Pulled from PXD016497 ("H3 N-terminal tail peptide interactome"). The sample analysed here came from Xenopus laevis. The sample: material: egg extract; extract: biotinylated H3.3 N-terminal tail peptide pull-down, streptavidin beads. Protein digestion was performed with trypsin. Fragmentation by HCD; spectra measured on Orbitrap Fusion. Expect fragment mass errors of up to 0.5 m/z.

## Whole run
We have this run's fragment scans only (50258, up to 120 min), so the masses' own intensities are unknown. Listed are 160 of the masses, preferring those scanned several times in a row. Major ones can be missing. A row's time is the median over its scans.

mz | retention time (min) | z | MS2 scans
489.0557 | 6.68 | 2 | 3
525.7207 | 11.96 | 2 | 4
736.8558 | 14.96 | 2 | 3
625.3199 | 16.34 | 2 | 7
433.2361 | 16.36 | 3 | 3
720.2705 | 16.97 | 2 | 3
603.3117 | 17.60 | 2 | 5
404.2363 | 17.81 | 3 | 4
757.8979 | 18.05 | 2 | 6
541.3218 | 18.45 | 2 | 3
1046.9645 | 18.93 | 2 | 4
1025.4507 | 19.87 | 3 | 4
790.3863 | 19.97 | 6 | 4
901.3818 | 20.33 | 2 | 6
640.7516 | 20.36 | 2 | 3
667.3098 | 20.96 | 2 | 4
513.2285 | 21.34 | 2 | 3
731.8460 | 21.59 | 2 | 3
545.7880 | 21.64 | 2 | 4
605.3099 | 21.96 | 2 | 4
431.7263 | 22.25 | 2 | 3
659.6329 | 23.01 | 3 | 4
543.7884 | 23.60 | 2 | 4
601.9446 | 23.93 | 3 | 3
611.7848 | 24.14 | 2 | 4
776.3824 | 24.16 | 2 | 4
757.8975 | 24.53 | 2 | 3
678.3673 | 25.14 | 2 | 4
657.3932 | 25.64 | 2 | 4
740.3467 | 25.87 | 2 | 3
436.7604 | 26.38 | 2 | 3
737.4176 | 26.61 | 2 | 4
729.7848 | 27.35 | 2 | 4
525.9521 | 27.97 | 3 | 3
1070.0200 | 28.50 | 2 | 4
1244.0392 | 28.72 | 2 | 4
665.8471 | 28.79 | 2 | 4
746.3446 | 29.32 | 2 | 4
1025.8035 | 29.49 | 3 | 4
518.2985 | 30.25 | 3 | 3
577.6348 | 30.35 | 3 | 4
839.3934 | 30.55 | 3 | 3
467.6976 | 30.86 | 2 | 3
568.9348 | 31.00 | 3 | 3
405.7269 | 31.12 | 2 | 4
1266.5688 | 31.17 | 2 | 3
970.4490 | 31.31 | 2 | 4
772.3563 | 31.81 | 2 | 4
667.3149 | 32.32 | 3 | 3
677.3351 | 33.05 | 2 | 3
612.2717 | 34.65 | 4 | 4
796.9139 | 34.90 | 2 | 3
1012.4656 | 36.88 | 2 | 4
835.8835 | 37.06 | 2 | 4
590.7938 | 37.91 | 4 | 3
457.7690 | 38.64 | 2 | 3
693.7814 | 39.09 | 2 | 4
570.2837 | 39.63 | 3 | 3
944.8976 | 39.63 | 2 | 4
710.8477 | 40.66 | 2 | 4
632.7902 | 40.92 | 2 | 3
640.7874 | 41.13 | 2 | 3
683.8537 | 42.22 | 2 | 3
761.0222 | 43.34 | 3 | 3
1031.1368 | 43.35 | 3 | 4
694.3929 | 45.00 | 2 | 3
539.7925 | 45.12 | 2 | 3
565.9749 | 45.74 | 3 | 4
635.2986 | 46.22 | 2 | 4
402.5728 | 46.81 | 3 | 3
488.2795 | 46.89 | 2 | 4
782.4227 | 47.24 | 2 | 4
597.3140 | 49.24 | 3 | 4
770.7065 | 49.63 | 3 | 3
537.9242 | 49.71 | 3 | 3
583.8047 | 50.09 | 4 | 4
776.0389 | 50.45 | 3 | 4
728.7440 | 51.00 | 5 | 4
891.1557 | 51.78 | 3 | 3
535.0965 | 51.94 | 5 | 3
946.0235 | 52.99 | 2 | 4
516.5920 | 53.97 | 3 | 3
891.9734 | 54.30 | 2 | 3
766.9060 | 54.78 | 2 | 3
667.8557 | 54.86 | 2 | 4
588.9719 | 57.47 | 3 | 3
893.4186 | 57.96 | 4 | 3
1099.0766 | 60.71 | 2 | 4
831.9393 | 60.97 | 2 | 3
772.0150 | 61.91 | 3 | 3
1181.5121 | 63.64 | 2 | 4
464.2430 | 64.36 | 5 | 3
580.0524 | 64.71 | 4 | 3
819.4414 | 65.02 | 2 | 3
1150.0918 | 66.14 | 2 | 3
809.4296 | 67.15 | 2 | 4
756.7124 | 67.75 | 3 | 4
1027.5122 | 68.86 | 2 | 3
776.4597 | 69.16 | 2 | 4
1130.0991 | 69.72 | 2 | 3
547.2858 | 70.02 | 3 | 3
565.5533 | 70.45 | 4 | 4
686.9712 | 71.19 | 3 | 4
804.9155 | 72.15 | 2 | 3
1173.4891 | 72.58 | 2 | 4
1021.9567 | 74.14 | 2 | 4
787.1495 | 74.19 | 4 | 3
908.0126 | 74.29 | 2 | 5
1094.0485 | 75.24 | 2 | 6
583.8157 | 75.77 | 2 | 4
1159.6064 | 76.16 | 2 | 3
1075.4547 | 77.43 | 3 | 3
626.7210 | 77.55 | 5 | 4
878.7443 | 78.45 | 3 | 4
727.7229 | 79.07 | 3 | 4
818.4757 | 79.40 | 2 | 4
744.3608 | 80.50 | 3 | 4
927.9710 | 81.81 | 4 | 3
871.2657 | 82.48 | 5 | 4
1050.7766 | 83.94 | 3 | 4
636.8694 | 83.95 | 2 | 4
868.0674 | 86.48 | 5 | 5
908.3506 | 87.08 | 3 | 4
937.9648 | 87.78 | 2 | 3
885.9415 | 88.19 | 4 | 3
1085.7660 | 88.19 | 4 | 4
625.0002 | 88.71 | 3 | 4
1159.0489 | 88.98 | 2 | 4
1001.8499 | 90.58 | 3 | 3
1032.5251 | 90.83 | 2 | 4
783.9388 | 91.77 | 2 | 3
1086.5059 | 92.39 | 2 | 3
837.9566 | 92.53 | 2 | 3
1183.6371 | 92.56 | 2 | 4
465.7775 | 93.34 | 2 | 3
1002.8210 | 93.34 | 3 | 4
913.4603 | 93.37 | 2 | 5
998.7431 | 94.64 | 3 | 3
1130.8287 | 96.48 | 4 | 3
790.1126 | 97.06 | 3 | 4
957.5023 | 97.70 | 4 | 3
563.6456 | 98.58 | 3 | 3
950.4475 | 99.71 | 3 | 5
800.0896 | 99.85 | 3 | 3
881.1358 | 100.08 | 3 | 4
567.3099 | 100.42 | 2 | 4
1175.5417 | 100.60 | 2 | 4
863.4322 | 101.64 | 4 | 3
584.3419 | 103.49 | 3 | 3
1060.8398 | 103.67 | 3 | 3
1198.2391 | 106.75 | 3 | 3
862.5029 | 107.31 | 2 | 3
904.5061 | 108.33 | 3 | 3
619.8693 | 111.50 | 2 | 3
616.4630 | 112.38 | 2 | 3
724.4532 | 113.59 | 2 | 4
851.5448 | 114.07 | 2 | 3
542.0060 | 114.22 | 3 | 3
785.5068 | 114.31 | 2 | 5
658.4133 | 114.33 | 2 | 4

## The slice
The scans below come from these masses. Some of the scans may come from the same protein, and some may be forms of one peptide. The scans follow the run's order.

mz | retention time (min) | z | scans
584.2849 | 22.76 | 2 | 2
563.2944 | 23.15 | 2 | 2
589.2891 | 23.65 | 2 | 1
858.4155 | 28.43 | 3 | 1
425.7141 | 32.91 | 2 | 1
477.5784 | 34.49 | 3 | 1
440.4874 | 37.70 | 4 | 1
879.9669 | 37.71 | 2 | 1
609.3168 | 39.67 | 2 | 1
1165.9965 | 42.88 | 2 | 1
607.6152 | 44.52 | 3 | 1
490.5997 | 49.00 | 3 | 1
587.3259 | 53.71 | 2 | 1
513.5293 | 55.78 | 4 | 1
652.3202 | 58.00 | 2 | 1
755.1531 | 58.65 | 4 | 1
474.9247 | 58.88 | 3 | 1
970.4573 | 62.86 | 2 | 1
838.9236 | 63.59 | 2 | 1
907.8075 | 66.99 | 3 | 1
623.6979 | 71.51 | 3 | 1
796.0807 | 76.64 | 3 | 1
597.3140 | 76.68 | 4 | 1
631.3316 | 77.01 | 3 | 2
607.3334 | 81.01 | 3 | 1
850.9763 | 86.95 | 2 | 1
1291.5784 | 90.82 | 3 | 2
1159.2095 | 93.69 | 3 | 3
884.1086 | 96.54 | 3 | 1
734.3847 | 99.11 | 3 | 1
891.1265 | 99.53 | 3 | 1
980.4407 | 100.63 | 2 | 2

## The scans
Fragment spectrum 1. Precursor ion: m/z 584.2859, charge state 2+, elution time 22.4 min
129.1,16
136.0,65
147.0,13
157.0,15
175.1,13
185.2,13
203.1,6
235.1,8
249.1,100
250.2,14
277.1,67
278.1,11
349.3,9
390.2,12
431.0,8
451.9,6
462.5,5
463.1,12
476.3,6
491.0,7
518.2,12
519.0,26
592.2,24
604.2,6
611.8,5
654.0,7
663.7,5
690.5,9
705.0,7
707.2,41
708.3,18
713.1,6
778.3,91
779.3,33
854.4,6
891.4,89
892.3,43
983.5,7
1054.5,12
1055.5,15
Shortlist:
1. LYLADENSSR (99%)
Source protein: Serine/threonine-protein kinase VRK1 (vrk1.S, A0A1L8F0B7)
Peak labels: [(136.0, "Imm-Y"), (157.0, "y_1-H2O"), (175.1, "y_1"), (249.1, "a_2"), (277.1, "b_2"), (349.3, "y_3"), (390.2, "b_3"), (463.1, "y_4"), (519.0, "y_9-H2O++"), (592.2, "y_5"), (707.2, "y_6"), (708.3, "y_6 isotope"), (778.3, "y_7"), (779.3, "y_7 isotope"), (891.4, "y_8"), (892.3, "y_8 isotope"), (1054.5, "y_9")]

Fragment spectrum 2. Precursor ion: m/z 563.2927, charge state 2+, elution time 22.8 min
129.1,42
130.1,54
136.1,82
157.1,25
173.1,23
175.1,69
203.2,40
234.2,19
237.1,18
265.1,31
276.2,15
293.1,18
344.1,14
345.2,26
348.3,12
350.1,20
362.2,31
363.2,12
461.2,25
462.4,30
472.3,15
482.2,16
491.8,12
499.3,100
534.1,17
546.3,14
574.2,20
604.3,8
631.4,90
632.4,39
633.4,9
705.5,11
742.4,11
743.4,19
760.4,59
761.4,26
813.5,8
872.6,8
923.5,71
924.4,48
Shortlist:
1. TTYEGLVQSK (99%)
Source protein: Cation-dependent mannose-6-phosphate receptor (m6pr.L, Q32NU6)
Peak labels: [(129.1, "y_1-H2O"), (130.1, "y_1-NH3"), (136.1, "Imm-Y"), (175.1, "a_2"), (203.2, "b_2"), (234.2, "y_2"), (344.1, "y_3-H2O"), (345.2, "y_3-NH3"), (348.3, "b_3-H2O"), (362.2, "y_3"), (461.2, "y_4"), (462.4, "y_8++"), (534.1, "b_5-H2O"), (631.4, "y_6"), (632.4, "y_6 isotope"), (742.4, "y_7-H2O"), (743.4, "y_7-NH3"), (760.4, "y_7"), (761.4, "y_7 isotope"), (923.5, "y_8"), (924.4, "y_8 isotope")]

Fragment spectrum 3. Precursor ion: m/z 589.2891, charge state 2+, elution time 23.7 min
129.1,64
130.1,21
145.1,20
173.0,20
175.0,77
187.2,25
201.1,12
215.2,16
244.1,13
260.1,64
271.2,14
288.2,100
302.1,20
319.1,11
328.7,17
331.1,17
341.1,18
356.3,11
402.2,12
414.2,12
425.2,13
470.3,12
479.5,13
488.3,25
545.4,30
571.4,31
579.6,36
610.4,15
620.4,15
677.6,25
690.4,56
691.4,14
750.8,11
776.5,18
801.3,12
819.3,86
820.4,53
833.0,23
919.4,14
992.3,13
Shortlist:
1. SGDVEDSTVLR (99%)
Source protein: Faf1-prov protein (faf1.S, Q7ZXB9)
Peak labels: [(145.1, "b_2"), (175.0, "y_1"), (260.1, "b_3"), (271.2, "y_2-NH3"), (288.2, "y_2"), (331.1, "a_4"), (341.1, "b_4-H2O"), (470.3, "y_4-H2O or b_5-H2O"), (488.3, "y_4 or b_5"), (690.4, "y_6"), (691.4, "y_6 isotope"), (801.3, "y_7-H2O"), (819.3, "y_7"), (820.4, "y_7 isotope")]

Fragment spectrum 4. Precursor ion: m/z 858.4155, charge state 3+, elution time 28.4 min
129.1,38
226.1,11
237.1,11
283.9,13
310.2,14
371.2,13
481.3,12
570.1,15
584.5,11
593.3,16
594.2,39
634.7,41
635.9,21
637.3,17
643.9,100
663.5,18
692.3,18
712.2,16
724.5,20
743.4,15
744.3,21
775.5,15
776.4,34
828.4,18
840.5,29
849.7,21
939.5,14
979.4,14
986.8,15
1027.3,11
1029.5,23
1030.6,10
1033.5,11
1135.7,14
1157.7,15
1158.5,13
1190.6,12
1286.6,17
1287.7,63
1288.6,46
Shortlist:
1. LRAEGGASEGTKEPADEMQALEQR (90%)
Source protein: Pre-mRNA-splicing factor SYF1 (xab2.L, A0JPH9)
Peak labels: [(584.5, "b_6"), (637.3, "b_7-H2O"), (643.9, "b_13++"), (692.3, "b_14++"), (744.3, "y_6"), (776.4, "b_16-H2O++"), (979.4, "b_19++"), (1029.5, "b_11"), (1030.6, "b_11 isotope"), (1157.7, "b_12"), (1190.6, "y_10"), (1286.6, "b_13"), (1287.7, "y_11"), (1288.6, "y_11 isotope")]

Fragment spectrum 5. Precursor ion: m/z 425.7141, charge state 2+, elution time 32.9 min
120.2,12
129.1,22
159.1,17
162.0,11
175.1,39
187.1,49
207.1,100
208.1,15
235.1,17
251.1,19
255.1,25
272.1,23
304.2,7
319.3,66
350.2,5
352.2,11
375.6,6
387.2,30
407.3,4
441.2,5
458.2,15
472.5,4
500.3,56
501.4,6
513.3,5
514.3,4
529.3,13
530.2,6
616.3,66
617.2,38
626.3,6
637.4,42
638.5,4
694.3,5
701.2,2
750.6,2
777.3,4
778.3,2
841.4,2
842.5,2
Shortlist:
1. SFSAWPR (98%)
Source protein: Baculoviral IAP repeat-containing protein 7-A (birc7-a, Q8JHV9)
Peak labels: [(120.2, "Imm-F"), (159.1, "Imm-W"), (175.1, "y_1"), (207.1, "a_2"), (235.1, "b_2"), (255.1, "y_2-NH3"), (272.1, "y_2"), (304.2, "b_3-H2O"), (441.2, "y_3-NH3"), (458.2, "y_3"), (529.3, "y_4"), (530.2, "y_4 isotope"), (616.3, "y_5")]

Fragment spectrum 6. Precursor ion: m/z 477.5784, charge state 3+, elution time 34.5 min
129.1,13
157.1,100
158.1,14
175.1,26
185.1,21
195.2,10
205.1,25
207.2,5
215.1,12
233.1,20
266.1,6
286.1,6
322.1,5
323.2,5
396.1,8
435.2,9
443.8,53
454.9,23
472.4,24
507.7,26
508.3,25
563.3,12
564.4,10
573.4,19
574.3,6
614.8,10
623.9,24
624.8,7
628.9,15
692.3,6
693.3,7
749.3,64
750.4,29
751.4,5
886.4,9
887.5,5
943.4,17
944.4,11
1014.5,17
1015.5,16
Shortlist:
1. ALTMAGHGEQLFR (99%)
Source protein: Baculoviral IAP repeat-containing protein 7-A (birc7-a, Q8JHV9)
Peak labels: [(157.1, "a_2 or y_1-H2O"), (175.1, "y_1"), (185.1, "b_2"), (286.1, "b_3"), (322.1, "y_2"), (435.2, "y_3"), (443.8, "y_7++"), (472.4, "y_8++"), (507.7, "y_9++"), (563.3, "y_4"), (573.4, "y_10++"), (614.8, "y_11-H2O++"), (623.9, "y_11++"), (628.9, "b_12++"), (692.3, "y_5"), (749.3, "y_6"), (750.4, "y_6 isotope"), (886.4, "y_7"), (887.5, "y_7 isotope"), (943.4, "y_8"), (944.4, "y_8 isotope"), (1014.5, "y_9")]

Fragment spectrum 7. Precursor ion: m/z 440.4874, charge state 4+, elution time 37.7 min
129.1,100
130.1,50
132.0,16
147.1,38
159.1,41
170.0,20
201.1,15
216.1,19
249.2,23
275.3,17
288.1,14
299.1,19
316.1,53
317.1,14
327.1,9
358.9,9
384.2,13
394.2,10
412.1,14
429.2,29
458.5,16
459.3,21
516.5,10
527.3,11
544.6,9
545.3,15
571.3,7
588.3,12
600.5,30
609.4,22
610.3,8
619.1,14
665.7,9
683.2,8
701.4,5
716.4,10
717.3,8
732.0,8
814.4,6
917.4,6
Shortlist:
1. WELIEGDAEKEALKK (99%)
Source protein: Lupus La protein homolog B (ssb-b, P28049)
Peak labels: [(129.1, "y_1-H2O"), (147.1, "y_1"), (159.1, "Imm-W"), (275.3, "y_2"), (288.1, "a_2"), (316.1, "b_2"), (358.9, "y_6++"), (429.2, "b_3"), (459.3, "y_4"), (516.5, "y_9++"), (571.3, "y_5-NH3"), (588.3, "y_5"), (600.5, "y_11-H2O++"), (609.4, "y_11++"), (665.7, "y_12++"), (716.4, "y_6")]

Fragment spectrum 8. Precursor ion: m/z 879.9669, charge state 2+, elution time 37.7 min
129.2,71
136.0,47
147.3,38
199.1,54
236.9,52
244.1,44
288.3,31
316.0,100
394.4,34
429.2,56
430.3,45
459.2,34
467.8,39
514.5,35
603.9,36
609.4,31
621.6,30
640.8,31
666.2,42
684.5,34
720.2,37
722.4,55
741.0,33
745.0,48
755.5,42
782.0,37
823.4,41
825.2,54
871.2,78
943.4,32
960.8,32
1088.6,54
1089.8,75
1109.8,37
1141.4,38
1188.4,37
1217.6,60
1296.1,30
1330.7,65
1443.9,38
Same neutral mass as scan 7, in a different charge state and at about the same time. Shared peaks include scan 7's b_2, b_3, y_1, y_4 and y_11++.
Shortlist:
1. WELIEGDAEKEALKK (90%)
Source protein: Lupus La protein homolog B (ssb-b, P28049)
Peak labels: [(129.2, "y_1-H2O"), (147.3, "y_1"), (288.3, "a_2"), (316.0, "b_2"), (429.2, "b_3"), (459.2, "y_4"), (609.4, "y_11++"), (666.2, "y_12++"), (722.4, "y_13++"), (871.2, "parent-H2O++"), (1088.6, "y_10"), (1217.6, "y_11"), (1330.7, "y_12"), (1443.9, "y_13")]

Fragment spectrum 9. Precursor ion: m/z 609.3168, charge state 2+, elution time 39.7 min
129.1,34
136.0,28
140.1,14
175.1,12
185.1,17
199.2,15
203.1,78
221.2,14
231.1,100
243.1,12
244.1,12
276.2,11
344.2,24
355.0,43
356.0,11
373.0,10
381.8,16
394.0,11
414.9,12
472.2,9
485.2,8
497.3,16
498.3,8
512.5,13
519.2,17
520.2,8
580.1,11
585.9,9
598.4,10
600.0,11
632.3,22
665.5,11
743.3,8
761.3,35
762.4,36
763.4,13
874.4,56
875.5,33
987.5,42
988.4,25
Shortlist:
1. TELLEINEEK (99%)
Source protein: Lupus La protein homolog B (ssb-b, P28049) (or a close relative)
Peak labels: [(129.1, "y_1-H2O"), (203.1, "a_2"), (231.1, "b_2"), (276.2, "y_2"), (344.2, "b_3"), (519.2, "y_4"), (632.3, "y_5"), (761.3, "y_6"), (874.4, "y_7"), (875.5, "y_7 isotope"), (987.5, "y_8"), (988.4, "y_8 isotope")]

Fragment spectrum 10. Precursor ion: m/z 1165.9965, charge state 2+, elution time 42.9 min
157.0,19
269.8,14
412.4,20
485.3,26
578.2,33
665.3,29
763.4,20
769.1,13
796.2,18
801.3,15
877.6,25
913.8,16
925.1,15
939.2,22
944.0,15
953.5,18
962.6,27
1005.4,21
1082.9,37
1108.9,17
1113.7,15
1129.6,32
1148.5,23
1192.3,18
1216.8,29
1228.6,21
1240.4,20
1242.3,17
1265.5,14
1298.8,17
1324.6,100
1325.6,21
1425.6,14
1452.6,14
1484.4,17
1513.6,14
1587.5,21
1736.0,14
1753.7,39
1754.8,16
Shortlist:
1. MGGSNMPSGSTPVSSASMMSGQSR (60%)
Source protein: non-specific serine/threonine protein kinase (XELAEV_18043651mg, A0A974H2J2), if the peptide is right
Peak labels: [(157.0, "y_1-H2O"), (578.2, "b_6"), (665.3, "y_6"), (796.2, "y_7"), (801.3, "b_9-H2O"), (877.6, "y_18++"), (1324.6, "y_13"), (1325.6, "y_13 isotope"), (1425.6, "y_14"), (1753.7, "y_18"), (1754.8, "y_18 isotope")]

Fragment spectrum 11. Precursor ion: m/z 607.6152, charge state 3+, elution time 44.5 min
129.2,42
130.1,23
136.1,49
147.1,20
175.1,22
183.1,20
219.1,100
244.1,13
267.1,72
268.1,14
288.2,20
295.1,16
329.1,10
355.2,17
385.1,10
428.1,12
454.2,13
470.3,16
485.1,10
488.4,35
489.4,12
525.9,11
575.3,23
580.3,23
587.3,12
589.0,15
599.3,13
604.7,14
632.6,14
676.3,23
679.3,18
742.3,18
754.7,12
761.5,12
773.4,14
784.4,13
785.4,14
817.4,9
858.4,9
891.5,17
Shortlist: not identified

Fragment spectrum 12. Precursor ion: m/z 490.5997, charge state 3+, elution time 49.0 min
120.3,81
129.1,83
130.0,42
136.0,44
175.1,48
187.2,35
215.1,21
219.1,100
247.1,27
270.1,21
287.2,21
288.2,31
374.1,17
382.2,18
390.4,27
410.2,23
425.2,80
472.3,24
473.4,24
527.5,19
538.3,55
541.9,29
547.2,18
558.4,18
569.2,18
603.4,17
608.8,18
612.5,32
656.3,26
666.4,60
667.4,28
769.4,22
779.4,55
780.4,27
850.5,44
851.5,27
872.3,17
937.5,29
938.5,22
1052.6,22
Shortlist:
1. VFGNDSALQIHLR (99%)
Source protein: Homeotic protein spalt-major (XELAEV_18046188mg, A0A974H0M4)
Peak labels: [(175.1, "y_1"), (219.1, "a_2"), (247.1, "b_2"), (270.1, "y_2-H2O or y_4++"), (288.2, "y_2"), (390.4, "y_6++"), (425.2, "y_3"), (538.3, "y_4"), (603.4, "y_11-H2O++"), (612.5, "y_11++"), (666.4, "y_5"), (667.4, "y_5 isotope"), (779.4, "y_6"), (780.4, "y_6 isotope"), (850.5, "y_7"), (851.5, "y_7 isotope"), (937.5, "y_8"), (938.5, "y_8 isotope"), (1052.6, "y_9")]

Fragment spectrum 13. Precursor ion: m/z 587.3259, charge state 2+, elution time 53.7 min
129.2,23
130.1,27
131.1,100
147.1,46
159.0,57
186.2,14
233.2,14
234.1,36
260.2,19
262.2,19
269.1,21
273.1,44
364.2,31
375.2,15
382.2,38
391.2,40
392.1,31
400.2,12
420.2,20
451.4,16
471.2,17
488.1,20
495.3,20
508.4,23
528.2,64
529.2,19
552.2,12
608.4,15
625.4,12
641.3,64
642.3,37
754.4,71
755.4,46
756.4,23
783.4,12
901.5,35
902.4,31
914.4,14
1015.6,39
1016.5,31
Shortlist:
1. SANFLLHMLK (99%)
Source protein: Large ribosomal subunit protein uL22 (rpl17.L, Q7ZY53)
Peak labels: [(130.1, "y_1-NH3"), (131.1, "a_2"), (147.1, "y_1"), (159.0, "b_2"), (260.2, "y_2"), (273.1, "b_3"), (391.2, "y_3"), (420.2, "b_4"), (451.4, "y_7++"), (508.4, "y_8++"), (528.2, "y_4"), (529.2, "y_4 isotope"), (641.3, "y_5"), (754.4, "y_6"), (783.4, "b_7"), (901.5, "y_7"), (914.4, "b_8"), (1015.6, "y_8"), (1016.5, "y_8 isotope")]

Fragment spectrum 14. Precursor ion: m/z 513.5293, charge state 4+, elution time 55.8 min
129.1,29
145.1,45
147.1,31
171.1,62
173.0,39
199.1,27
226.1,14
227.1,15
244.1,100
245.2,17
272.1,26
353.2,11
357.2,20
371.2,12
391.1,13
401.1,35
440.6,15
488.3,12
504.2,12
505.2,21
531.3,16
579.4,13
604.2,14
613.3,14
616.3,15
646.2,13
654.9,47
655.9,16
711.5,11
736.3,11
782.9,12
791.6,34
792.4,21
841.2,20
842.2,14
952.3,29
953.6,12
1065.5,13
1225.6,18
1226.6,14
Shortlist:
1. TAVVVGCITDDVRIHDIPK (99%)
Source protein: Large ribosomal subunit protein uL15/eL18 domain-containing protein (XELAEV_18035926mg, A0A974CHT5)
Peak labels: [(129.1, "y_1-H2O"), (145.1, "a_2"), (147.1, "y_1"), (173.0, "b_2"), (226.1, "y_2-H2O"), (227.1, "y_2-NH3"), (244.1, "y_2"), (272.1, "b_3"), (353.2, "b_4-H2O"), (357.2, "y_3"), (371.2, "b_4"), (604.2, "y_10++"), (654.9, "y_11++"), (711.5, "y_12++"), (782.9, "y_14-NH3++ or y_14-H2O++"), (791.6, "y_14++"), (841.2, "y_15++")]

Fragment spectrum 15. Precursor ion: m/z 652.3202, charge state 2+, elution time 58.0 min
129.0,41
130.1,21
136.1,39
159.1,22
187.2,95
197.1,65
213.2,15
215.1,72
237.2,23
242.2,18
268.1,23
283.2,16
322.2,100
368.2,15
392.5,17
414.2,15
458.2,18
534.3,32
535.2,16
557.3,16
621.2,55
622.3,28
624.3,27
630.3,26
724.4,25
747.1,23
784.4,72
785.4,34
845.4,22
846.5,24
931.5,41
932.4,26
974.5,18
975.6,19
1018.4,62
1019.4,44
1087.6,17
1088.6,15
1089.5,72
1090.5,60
Shortlist:
1. LTASFYSPDFR (99%)
Source protein: Cortical granule lectin (cgl.2.S, Q91719)
Peak labels: [(136.1, "Imm-Y"), (187.2, "a_2"), (197.1, "b_2-H2O"), (215.1, "b_2"), (268.1, "b_3-H2O"), (322.2, "y_2"), (534.3, "y_4"), (621.2, "y_5"), (622.3, "y_5 isotope"), (784.4, "y_6"), (785.4, "y_6 isotope"), (931.5, "y_7"), (932.4, "y_7 isotope"), (1018.4, "y_8"), (1019.4, "y_8 isotope"), (1089.5, "y_9"), (1090.5, "y_9 isotope")]

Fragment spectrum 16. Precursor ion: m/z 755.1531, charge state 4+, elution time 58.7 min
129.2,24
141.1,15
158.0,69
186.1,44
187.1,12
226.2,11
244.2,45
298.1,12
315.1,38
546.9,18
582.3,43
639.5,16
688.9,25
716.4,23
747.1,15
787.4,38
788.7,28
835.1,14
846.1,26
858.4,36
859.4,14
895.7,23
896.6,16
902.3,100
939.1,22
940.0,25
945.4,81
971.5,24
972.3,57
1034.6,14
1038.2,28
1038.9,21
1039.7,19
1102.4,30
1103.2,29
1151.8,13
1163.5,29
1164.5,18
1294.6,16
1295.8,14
Shortlist:
1. NAESNAEVKGLDVDSLVIEHIQVNKAPK (99%)
Source protein: Large ribosomal subunit protein uL22 (rpl17.L, Q7ZY53)
Peak labels: [(129.2, "y_1-H2O"), (158.0, "a_2"), (186.1, "b_2"), (226.2, "y_2-H2O"), (244.2, "y_2"), (298.1, "y_3-NH3 or b_3-NH3"), (315.1, "y_3 or b_3"), (582.3, "y_10++"), (716.4, "b_7"), (788.7, "y_14++"), (835.1, "y_23+++"), (846.1, "y_15++"), (895.7, "y_16++"), (902.3, "y_25+++ or b_25+++"), (1034.6, "y_9"), (1038.2, "y_19++"), (1102.4, "y_20++"), (1151.8, "y_21++"), (1163.5, "y_10"), (1164.5, "y_10 isotope")]

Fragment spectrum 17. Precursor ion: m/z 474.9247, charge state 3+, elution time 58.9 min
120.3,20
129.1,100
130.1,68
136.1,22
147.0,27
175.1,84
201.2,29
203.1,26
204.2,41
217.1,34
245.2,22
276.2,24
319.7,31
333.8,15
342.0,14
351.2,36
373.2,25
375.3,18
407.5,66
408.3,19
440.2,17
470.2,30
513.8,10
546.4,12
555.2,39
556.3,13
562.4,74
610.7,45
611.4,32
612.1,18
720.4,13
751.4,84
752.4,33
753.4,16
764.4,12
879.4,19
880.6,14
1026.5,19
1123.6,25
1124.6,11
Shortlist:
1. MAPPFKPVGFFGK (99%)
Source protein: DBIRD complex subunit ZNF326 (znf326, A2RV70)
Peak labels: [(120.3, "Imm-F"), (129.1, "y_1-H2O"), (147.0, "y_1"), (175.1, "a_2"), (203.1, "b_2"), (204.2, "y_2"), (351.2, "y_3"), (375.3, "y_10+++"), (440.2, "y_8++"), (513.8, "y_9++"), (555.2, "y_5"), (556.3, "y_5 isotope"), (562.4, "y_10++"), (610.7, "y_11++ or b_11++"), (751.4, "y_7"), (752.4, "y_7 isotope"), (879.4, "y_8"), (1026.5, "y_9"), (1123.6, "y_10"), (1124.6, "y_10 isotope")]

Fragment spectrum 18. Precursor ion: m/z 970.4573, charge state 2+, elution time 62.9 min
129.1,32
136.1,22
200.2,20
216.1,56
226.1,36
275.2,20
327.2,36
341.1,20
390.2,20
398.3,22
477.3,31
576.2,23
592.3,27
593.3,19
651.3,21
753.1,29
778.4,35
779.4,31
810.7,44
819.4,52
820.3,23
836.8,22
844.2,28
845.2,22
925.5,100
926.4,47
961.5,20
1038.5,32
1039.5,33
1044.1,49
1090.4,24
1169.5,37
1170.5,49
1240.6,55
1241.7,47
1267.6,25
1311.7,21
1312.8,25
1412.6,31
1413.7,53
Shortlist:
1. SQSPQTAAMIFSVDSDAGK (99%)
Source protein: Alanine--tRNA ligase (LOC100158432, B1WBD3)
Peak labels: [(129.1, "y_1-H2O"), (216.1, "b_2"), (275.2, "y_3 or a_3"), (390.2, "y_4"), (477.3, "y_5"), (576.2, "y_11-H2O++"), (592.3, "y_6"), (778.4, "y_8"), (819.4, "y_16++"), (925.5, "y_9"), (926.4, "y_9 isotope"), (961.5, "parent-H2O++"), (1038.5, "y_10"), (1169.5, "y_11"), (1240.6, "y_12"), (1241.7, "y_12 isotope"), (1311.7, "y_13"), (1412.6, "y_14")]

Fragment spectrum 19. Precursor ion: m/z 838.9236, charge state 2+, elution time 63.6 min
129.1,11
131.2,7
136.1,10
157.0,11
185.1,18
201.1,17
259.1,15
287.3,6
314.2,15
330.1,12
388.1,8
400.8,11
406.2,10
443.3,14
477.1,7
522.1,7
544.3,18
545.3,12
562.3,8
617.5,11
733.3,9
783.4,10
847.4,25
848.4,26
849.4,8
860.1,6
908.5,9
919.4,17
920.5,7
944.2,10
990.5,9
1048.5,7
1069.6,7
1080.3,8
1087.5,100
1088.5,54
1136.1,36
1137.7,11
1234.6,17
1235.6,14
Shortlist:
1. LAEEFPAGEVLTDSAK (90%)
Source protein: Serine/threonine-protein kinase VRK1 (vrk1.S, A0A1L8F0B7)
Peak labels: [(129.1, "y_1-H2O"), (157.0, "a_2"), (185.1, "b_2"), (201.1, "y_2-NH3"), (287.3, "y_3-H2O"), (314.2, "b_3"), (443.3, "b_4"), (544.3, "y_11++"), (562.3, "a_5"), (733.3, "y_7"), (919.4, "y_9"), (920.5, "y_9 isotope"), (944.2, "b_9"), (990.5, "y_10"), (1069.6, "y_11-H2O"), (1087.5, "y_11"), (1088.5, "y_11 isotope"), (1234.6, "y_12"), (1235.6, "y_12 isotope")]

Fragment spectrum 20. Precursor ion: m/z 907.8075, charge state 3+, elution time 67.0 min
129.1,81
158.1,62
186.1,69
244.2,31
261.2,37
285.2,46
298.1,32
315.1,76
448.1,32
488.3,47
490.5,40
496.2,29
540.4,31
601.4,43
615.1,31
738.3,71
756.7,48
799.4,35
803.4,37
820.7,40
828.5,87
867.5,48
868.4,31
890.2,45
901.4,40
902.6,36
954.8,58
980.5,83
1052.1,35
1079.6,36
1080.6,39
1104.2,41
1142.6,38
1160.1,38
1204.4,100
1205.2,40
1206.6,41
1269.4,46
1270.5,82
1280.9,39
Compared with scan 16, this peptide measures about 296.18 Da lighter. The peaks in common include that scan's b_2. Shifted by that mass, divided by the ion's charge: that scan's y_9 to 738.3 (y_6 here), y_10 to 867.5 (y_7 here), y_19++ to 890.2 (y_16++ here).
Shortlist:
1. NAESNAEVKGLDVDSLVIEHIQVNK (90%)
Source protein: Large ribosomal subunit protein uL22 (rpl17.L, Q7ZY53)
Peak labels: [(129.1, "y_1-H2O"), (158.1, "a_2"), (186.1, "b_2"), (261.2, "y_2"), (315.1, "b_3"), (488.3, "y_4"), (540.4, "y_9++"), (601.4, "y_5"), (615.1, "b_12++"), (738.3, "y_6"), (803.4, "y_22+++"), (867.5, "y_7"), (868.4, "y_7 isotope"), (890.2, "y_16++"), (980.5, "y_8"), (1079.6, "y_9"), (1204.4, "y_22++")]

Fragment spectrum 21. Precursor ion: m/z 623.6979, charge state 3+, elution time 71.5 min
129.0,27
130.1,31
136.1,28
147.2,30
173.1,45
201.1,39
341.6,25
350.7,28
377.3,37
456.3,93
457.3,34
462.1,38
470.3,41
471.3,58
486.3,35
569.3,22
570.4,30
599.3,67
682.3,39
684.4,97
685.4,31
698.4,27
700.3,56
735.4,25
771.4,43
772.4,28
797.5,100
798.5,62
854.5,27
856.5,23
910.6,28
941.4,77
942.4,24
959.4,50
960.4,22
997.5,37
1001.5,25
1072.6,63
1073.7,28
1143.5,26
Shortlist:
1. RESILTATSILNNPLVK (99%)
Source protein: DBIRD complex subunit ZNF326 (znf326, A2RV70)
Peak labels: [(129.0, "a_1 or y_1-H2O"), (147.2, "y_1"), (350.7, "b_6++"), (456.3, "y_4"), (457.3, "y_4 isotope"), (471.3, "b_9-H2O++"), (486.3, "b_4"), (570.4, "y_5"), (599.3, "b_5"), (684.4, "y_6"), (685.4, "y_6 isotope"), (698.4, "b_13-H2O++"), (700.3, "b_6"), (771.4, "b_7"), (772.4, "b_7 isotope"), (797.5, "y_7"), (798.5, "y_7 isotope"), (854.5, "b_8-H2O"), (910.6, "y_8"), (959.4, "b_9"), (960.4, "b_9 isotope"), (997.5, "y_9"), (1072.6, "b_10"), (1073.7, "b_10 isotope")]

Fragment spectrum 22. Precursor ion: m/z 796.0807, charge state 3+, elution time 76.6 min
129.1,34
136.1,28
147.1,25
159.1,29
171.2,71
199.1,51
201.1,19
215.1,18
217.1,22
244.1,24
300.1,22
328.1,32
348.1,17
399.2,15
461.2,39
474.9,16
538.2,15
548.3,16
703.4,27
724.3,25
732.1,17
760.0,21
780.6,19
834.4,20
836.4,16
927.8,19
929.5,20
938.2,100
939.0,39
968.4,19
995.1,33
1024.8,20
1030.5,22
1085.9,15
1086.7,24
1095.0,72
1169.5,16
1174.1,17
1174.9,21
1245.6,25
Shortlist:
1. VVEALGEELFMEAHKEILNSK (99%)
Source protein: glutathione transferase (gstt1.L, Q6INS0)
Peak labels: [(129.1, "y_1-H2O"), (147.1, "y_1"), (171.2, "a_2"), (199.1, "b_2"), (217.1, "y_2-NH3"), (300.1, "a_3"), (328.1, "b_3"), (348.1, "y_3"), (399.2, "b_4"), (461.2, "y_4"), (703.4, "y_6"), (724.3, "y_12++ or y_19-H2O+++"), (780.6, "y_13++"), (836.4, "y_14-NH3++ or y_14-H2O++"), (938.2, "y_16++"), (968.4, "y_8"), (1030.5, "y_18++"), (1095.0, "y_19++")]

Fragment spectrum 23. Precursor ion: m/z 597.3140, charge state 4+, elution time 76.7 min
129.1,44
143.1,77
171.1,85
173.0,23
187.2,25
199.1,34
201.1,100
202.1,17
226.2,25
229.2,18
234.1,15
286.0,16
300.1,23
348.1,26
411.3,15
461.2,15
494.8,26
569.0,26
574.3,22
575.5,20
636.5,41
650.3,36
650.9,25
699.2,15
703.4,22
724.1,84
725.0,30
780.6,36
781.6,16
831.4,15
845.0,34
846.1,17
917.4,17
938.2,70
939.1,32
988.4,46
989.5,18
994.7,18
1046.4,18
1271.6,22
Same neutral mass as scan 22, at another charge and at about the same time. Recurring here: scan 22's b_2, y_3, y_4, y_6, y_13++ and y_16++.
Shortlist:
1. VVEALGEELFMEAHKEILNSK (99%)
Source protein: glutathione transferase (gstt1.L, Q6INS0)
Peak labels: [(129.1, "y_1-H2O"), (171.1, "a_2"), (199.1, "b_2"), (234.1, "y_2"), (300.1, "a_3"), (348.1, "y_3"), (461.2, "y_4"), (574.3, "y_5"), (650.3, "y_11++"), (703.4, "y_6"), (724.1, "y_12++"), (780.6, "y_13++"), (831.4, "y_7"), (845.0, "y_14++"), (938.2, "y_16++"), (994.7, "y_17++")]

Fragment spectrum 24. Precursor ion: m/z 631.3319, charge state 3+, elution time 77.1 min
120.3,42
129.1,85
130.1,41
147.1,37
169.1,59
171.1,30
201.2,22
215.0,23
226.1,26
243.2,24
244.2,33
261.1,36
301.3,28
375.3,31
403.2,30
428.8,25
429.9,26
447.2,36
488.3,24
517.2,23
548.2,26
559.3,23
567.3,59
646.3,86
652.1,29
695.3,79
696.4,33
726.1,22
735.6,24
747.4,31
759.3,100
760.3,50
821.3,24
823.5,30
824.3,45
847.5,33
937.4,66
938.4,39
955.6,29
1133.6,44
Shortlist:
1. KDPTGFIPVLEFTGENK (99%)
Source protein: Sulfotransferase (LOC443682, Q6GN52)
Peak labels: [(129.1, "y_1-H2O"), (147.1, "y_1"), (171.1, "b_3++"), (226.1, "b_2-H2O"), (244.2, "b_2"), (261.1, "y_2"), (428.8, "b_8++"), (447.2, "y_4"), (548.2, "y_5"), (567.3, "y_10++"), (646.3, "b_6"), (695.3, "y_6"), (696.4, "y_6 isotope"), (726.1, "y_13++"), (759.3, "b_7"), (760.3, "b_7 isotope"), (824.3, "y_7"), (937.4, "y_8"), (938.4, "y_8 isotope"), (955.6, "b_9"), (1133.6, "y_10")]

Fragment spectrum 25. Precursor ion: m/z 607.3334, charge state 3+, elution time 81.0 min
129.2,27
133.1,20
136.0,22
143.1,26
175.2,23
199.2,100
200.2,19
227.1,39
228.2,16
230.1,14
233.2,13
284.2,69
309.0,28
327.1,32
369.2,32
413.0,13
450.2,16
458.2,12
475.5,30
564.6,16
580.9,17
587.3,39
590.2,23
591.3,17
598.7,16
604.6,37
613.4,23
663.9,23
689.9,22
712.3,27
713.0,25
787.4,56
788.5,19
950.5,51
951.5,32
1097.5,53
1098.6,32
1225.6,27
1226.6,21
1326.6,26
Shortlist:
1. LLGIPTQFYSLHFQR (99%)
Source protein: Pre-mRNA-processing factor 39 (prpf39, Q4KLU2)
Peak labels: [(136.0, "Imm-Y"), (175.2, "y_1"), (199.2, "a_2"), (227.1, "b_2"), (284.2, "b_3"), (450.2, "y_3"), (475.5, "y_11+++ or y_7++"), (587.3, "y_4"), (613.4, "y_9++"), (663.9, "y_10++"), (712.3, "y_11++"), (787.4, "y_6"), (788.5, "y_6 isotope"), (950.5, "y_7"), (951.5, "y_7 isotope"), (1097.5, "y_8"), (1098.6, "y_8 isotope"), (1225.6, "y_9"), (1226.6, "y_9 isotope"), (1326.6, "y_10")]

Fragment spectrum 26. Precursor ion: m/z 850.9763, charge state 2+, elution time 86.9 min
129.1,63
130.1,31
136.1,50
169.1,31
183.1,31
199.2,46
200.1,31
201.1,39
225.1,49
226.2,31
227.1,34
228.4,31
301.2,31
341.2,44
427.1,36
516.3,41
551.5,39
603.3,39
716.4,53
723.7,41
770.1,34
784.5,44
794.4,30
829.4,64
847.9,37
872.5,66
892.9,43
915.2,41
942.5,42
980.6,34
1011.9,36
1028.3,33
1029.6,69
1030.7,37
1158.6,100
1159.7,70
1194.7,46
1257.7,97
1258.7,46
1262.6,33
Shortlist:
1. GTLTAVESILSLQSGPK (98%)
Source protein: Saccharopine dehydrogenase-like oxidoreductase (MGC84136, Q6GLY0)
Peak labels: [(129.1, "y_1-H2O"), (301.2, "y_3"), (516.3, "y_5"), (716.4, "y_7"), (829.4, "y_8"), (872.5, "b_9"), (942.5, "y_9"), (1029.6, "y_10"), (1030.7, "y_10 isotope"), (1158.6, "y_11"), (1159.7, "y_11 isotope"), (1257.7, "y_12"), (1258.7, "y_12 isotope")]

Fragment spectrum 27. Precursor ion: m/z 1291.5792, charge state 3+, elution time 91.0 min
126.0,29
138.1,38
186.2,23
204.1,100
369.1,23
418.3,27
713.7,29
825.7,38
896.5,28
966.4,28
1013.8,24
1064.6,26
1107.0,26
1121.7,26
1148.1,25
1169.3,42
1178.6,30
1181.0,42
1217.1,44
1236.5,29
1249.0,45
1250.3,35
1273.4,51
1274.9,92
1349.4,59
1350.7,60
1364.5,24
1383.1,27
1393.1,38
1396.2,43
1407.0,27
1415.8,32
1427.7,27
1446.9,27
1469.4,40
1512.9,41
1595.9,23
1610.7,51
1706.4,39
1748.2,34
Shortlist: no reliable match

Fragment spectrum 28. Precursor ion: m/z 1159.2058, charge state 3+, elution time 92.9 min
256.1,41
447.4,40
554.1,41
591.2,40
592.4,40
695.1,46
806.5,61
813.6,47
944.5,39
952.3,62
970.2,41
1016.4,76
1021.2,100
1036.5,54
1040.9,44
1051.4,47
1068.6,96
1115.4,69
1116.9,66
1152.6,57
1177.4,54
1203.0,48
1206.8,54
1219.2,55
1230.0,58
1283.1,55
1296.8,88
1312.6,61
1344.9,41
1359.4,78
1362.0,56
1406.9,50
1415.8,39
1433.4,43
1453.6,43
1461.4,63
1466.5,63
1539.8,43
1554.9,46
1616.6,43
Shortlist:
1. NVELAPEDTAMFDGPLM[+15.9949]DSHVSSTTPGDGVITR (25%)
2. NVELAPEDTAM[+15.9949]FDGPLMDSHVSSTTPGDGVITR (10%)
Localization is not certain.
Source protein: Importin subunit alpha (kpna6.L, Q70PC5), if the peptide is right
Peak labels, assuming the first: [(1016.4, "y_10"), (1362.0, "y_26++"), (1466.5, "b_28++")]

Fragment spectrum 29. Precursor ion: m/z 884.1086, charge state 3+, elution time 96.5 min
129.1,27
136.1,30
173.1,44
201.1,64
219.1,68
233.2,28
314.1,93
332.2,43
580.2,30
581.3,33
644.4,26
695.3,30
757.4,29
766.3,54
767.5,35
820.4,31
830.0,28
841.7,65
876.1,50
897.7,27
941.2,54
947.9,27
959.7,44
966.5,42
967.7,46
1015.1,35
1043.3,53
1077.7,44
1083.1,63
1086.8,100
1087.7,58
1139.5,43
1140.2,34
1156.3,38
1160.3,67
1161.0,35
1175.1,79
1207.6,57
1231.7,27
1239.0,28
Shortlist:
1. MSLFSGFSLSEEQIQSIADKGTFK (90%)
Source protein: Sulfotransferase (LOC443682, Q6GN52)
Peak labels: [(129.1, "y_1-H2O"), (219.1, "b_2"), (314.1, "b_3-H2O"), (332.2, "b_3"), (580.2, "y_5"), (695.3, "y_6"), (766.3, "y_7"), (767.5, "y_7 isotope"), (897.7, "y_16++"), (941.2, "y_17++"), (966.5, "y_9"), (1043.3, "y_19++"), (1086.8, "y_20++"), (1160.3, "y_21++"), (1207.6, "y_11")]

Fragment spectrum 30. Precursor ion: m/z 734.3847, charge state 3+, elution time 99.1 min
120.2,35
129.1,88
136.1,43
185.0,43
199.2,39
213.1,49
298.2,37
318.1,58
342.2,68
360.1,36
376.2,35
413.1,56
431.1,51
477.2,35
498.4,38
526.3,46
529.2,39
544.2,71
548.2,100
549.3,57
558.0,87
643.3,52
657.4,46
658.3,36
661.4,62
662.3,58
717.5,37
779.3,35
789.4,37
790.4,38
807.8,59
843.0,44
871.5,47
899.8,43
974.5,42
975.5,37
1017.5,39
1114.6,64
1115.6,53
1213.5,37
Shortlist:
1. EMVALLLSDDPDLQLATTQK (99%)
Source protein: Importin subunit alpha (kpna6.L, Q70PC5)
Peak labels: [(129.1, "y_1-H2O"), (342.2, "b_3-H2O"), (360.1, "b_3"), (376.2, "y_3"), (431.1, "b_4"), (477.2, "y_4"), (544.2, "b_5 or b_10++"), (548.2, "y_5"), (558.0, "y_10++"), (657.4, "b_6"), (661.4, "y_6"), (789.4, "y_7"), (1017.5, "y_9"), (1114.6, "y_10"), (1115.6, "y_10 isotope")]

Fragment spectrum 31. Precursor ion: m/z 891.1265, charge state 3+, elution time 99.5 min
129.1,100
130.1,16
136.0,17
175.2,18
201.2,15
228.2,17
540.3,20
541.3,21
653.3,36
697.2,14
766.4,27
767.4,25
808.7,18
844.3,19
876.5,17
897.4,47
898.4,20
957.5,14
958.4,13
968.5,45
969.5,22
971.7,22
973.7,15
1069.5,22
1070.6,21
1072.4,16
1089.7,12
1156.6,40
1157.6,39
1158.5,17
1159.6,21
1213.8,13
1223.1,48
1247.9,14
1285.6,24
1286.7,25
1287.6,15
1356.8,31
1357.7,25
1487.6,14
Shortlist:
1. KVPALKDGDFLMAESTAMLLYMAR (99%)
Source protein: glutathione transferase (gstt1.L, Q6INS0)
Peak labels: [(136.0, "Imm-Y"), (175.2, "y_1"), (228.2, "b_2"), (540.3, "y_4"), (653.3, "y_5"), (766.4, "y_6"), (897.4, "y_7"), (898.4, "y_7 isotope"), (968.5, "y_8"), (969.5, "y_8 isotope"), (1069.5, "y_9"), (1156.6, "y_10"), (1213.8, "b_22++ or y_22-H2O++"), (1285.6, "y_11"), (1356.8, "y_12"), (1357.7, "y_12 isotope"), (1487.6, "y_13")]

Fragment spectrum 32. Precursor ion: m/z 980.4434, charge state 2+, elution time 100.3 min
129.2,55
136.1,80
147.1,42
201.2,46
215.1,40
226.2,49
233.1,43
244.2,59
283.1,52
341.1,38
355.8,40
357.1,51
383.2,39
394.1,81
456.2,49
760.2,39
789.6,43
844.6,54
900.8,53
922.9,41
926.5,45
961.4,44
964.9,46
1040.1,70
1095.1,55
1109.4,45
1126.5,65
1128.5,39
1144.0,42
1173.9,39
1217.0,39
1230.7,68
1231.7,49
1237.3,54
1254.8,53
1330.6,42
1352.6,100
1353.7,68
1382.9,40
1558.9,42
Shortlist: unknown

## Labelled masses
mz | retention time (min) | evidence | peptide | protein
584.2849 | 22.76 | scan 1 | LYLADENSSR | vrk1.S
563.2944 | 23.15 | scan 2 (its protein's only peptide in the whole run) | TTYEGLVQSK | m6pr.L (rests on one peptide)
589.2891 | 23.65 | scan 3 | SGDVEDSTVLR | faf1.S
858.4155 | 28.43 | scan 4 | LRAEGGASEGTKEPADEMQALEQR | xab2.L
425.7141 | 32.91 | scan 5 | SFSAWPR | birc7-a
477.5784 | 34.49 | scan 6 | ALTMAGHGEQLFR | birc7-a
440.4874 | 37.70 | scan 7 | WELIEGDAEKEALKK | ssb-b
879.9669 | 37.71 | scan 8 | WELIEGDAEKEALKK | ssb-b
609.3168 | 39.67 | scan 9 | TELLEINEEK | ssb-b (or a close relative)
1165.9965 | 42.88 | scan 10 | MGGSNMPSGSTPVSSASMMSGQSR (uncertain) | non-specific serine/threonine protein kinase (A0A974H2J2), if the peptide is right
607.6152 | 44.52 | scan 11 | no label | -
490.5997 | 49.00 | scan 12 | VFGNDSALQIHLR | Homeotic protein spalt-major (A0A974H0M4)
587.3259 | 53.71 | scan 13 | SANFLLHMLK | rpl17.L
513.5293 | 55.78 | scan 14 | TAVVVGCITDDVRIHDIPK | Large ribosomal subunit protein uL15/eL18 domain-containing protein (A0A974CHT5)
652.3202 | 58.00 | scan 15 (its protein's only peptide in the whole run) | LTASFYSPDFR | cgl.2.S (rests on one peptide)
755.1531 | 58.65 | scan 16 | NAESNAEVKGLDVDSLVIEHIQVNKAPK | rpl17.L
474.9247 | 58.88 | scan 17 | MAPPFKPVGFFGK | znf326
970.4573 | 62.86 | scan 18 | SQSPQTAAMIFSVDSDAGK | Alanine--tRNA ligase (B1WBD3)
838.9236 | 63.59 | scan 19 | LAEEFPAGEVLTDSAK | vrk1.S
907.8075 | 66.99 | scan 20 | NAESNAEVKGLDVDSLVIEHIQVNK | rpl17.L
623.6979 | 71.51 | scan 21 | RESILTATSILNNPLVK | znf326
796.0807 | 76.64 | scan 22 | VVEALGEELFMEAHKEILNSK | gstt1.L
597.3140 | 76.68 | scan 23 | VVEALGEELFMEAHKEILNSK | gstt1.L
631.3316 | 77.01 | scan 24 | KDPTGFIPVLEFTGENK | Sulfotransferase (Q6GN52)
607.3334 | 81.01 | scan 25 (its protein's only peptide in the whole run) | LLGIPTQFYSLHFQR | prpf39 (rests on one peptide)
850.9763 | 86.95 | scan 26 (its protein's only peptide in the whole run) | GTLTAVESILSLQSGPK | Saccharopine dehydrogenase-like oxidoreductase (Q6GLY0) (rests on one peptide)
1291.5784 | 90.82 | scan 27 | no label | -
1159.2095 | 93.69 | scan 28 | NVELAPEDTAMFDGPLM[+15.9949]DSHVSSTTPGDGVITR (only a guess) | kpna6.L, if the peptide is right
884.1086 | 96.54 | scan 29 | MSLFSGFSLSEEQIQSIADKGTFK | Sulfotransferase (Q6GN52)
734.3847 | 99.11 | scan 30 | EMVALLLSDDPDLQLATTQK | kpna6.L
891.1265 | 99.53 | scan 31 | KVPALKDGDFLMAESTAMLLYMAR | gstt1.L
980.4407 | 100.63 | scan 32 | no label | -

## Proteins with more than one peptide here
- Scans 1 and 19: 2 peptides of Serine/threonine-protein kinase VRK1 (vrk1.S, A0A1L8F0B7). These scans cover residues 19-34 and 51-60 of its 406 residues.
- Scans 5 and 6: 2 peptides of Baculoviral IAP repeat-containing protein 7-A (birc7-a, Q8JHV9). These scans cover residues 16-28 and 46-52 of its 401 residues.
- Scans 7, 8 and 9: 2 peptides of Lupus La protein homolog B (ssb-b, P28049). These scans cover residues 76-85 and 302-316 of its 427 residues. 1 of the peptides could also come from a close relative.
- Scans 13, 16 and 20: 3 peptides of Large ribosomal subunit protein uL22 (rpl17.L, Q7ZY53). These scans cover residues 90-127 of its 187 residues.
- Scans 17 and 21: 2 peptides of DBIRD complex subunit ZNF326 (znf326, A2RV70). These scans cover residues 203-215 and 401-417 of its 494 residues.
- Scans 22, 23 and 31: 2 peptides of glutathione transferase (gstt1.L, Q6INS0). These scans cover residues 54-77 and 199-219 of its 242 residues.
- Scans 24 and 29: 2 peptides of Sulfotransferase (LOC443682, Q6GN52). These scans cover residues 88-104 and 219-242 of its 304 residues.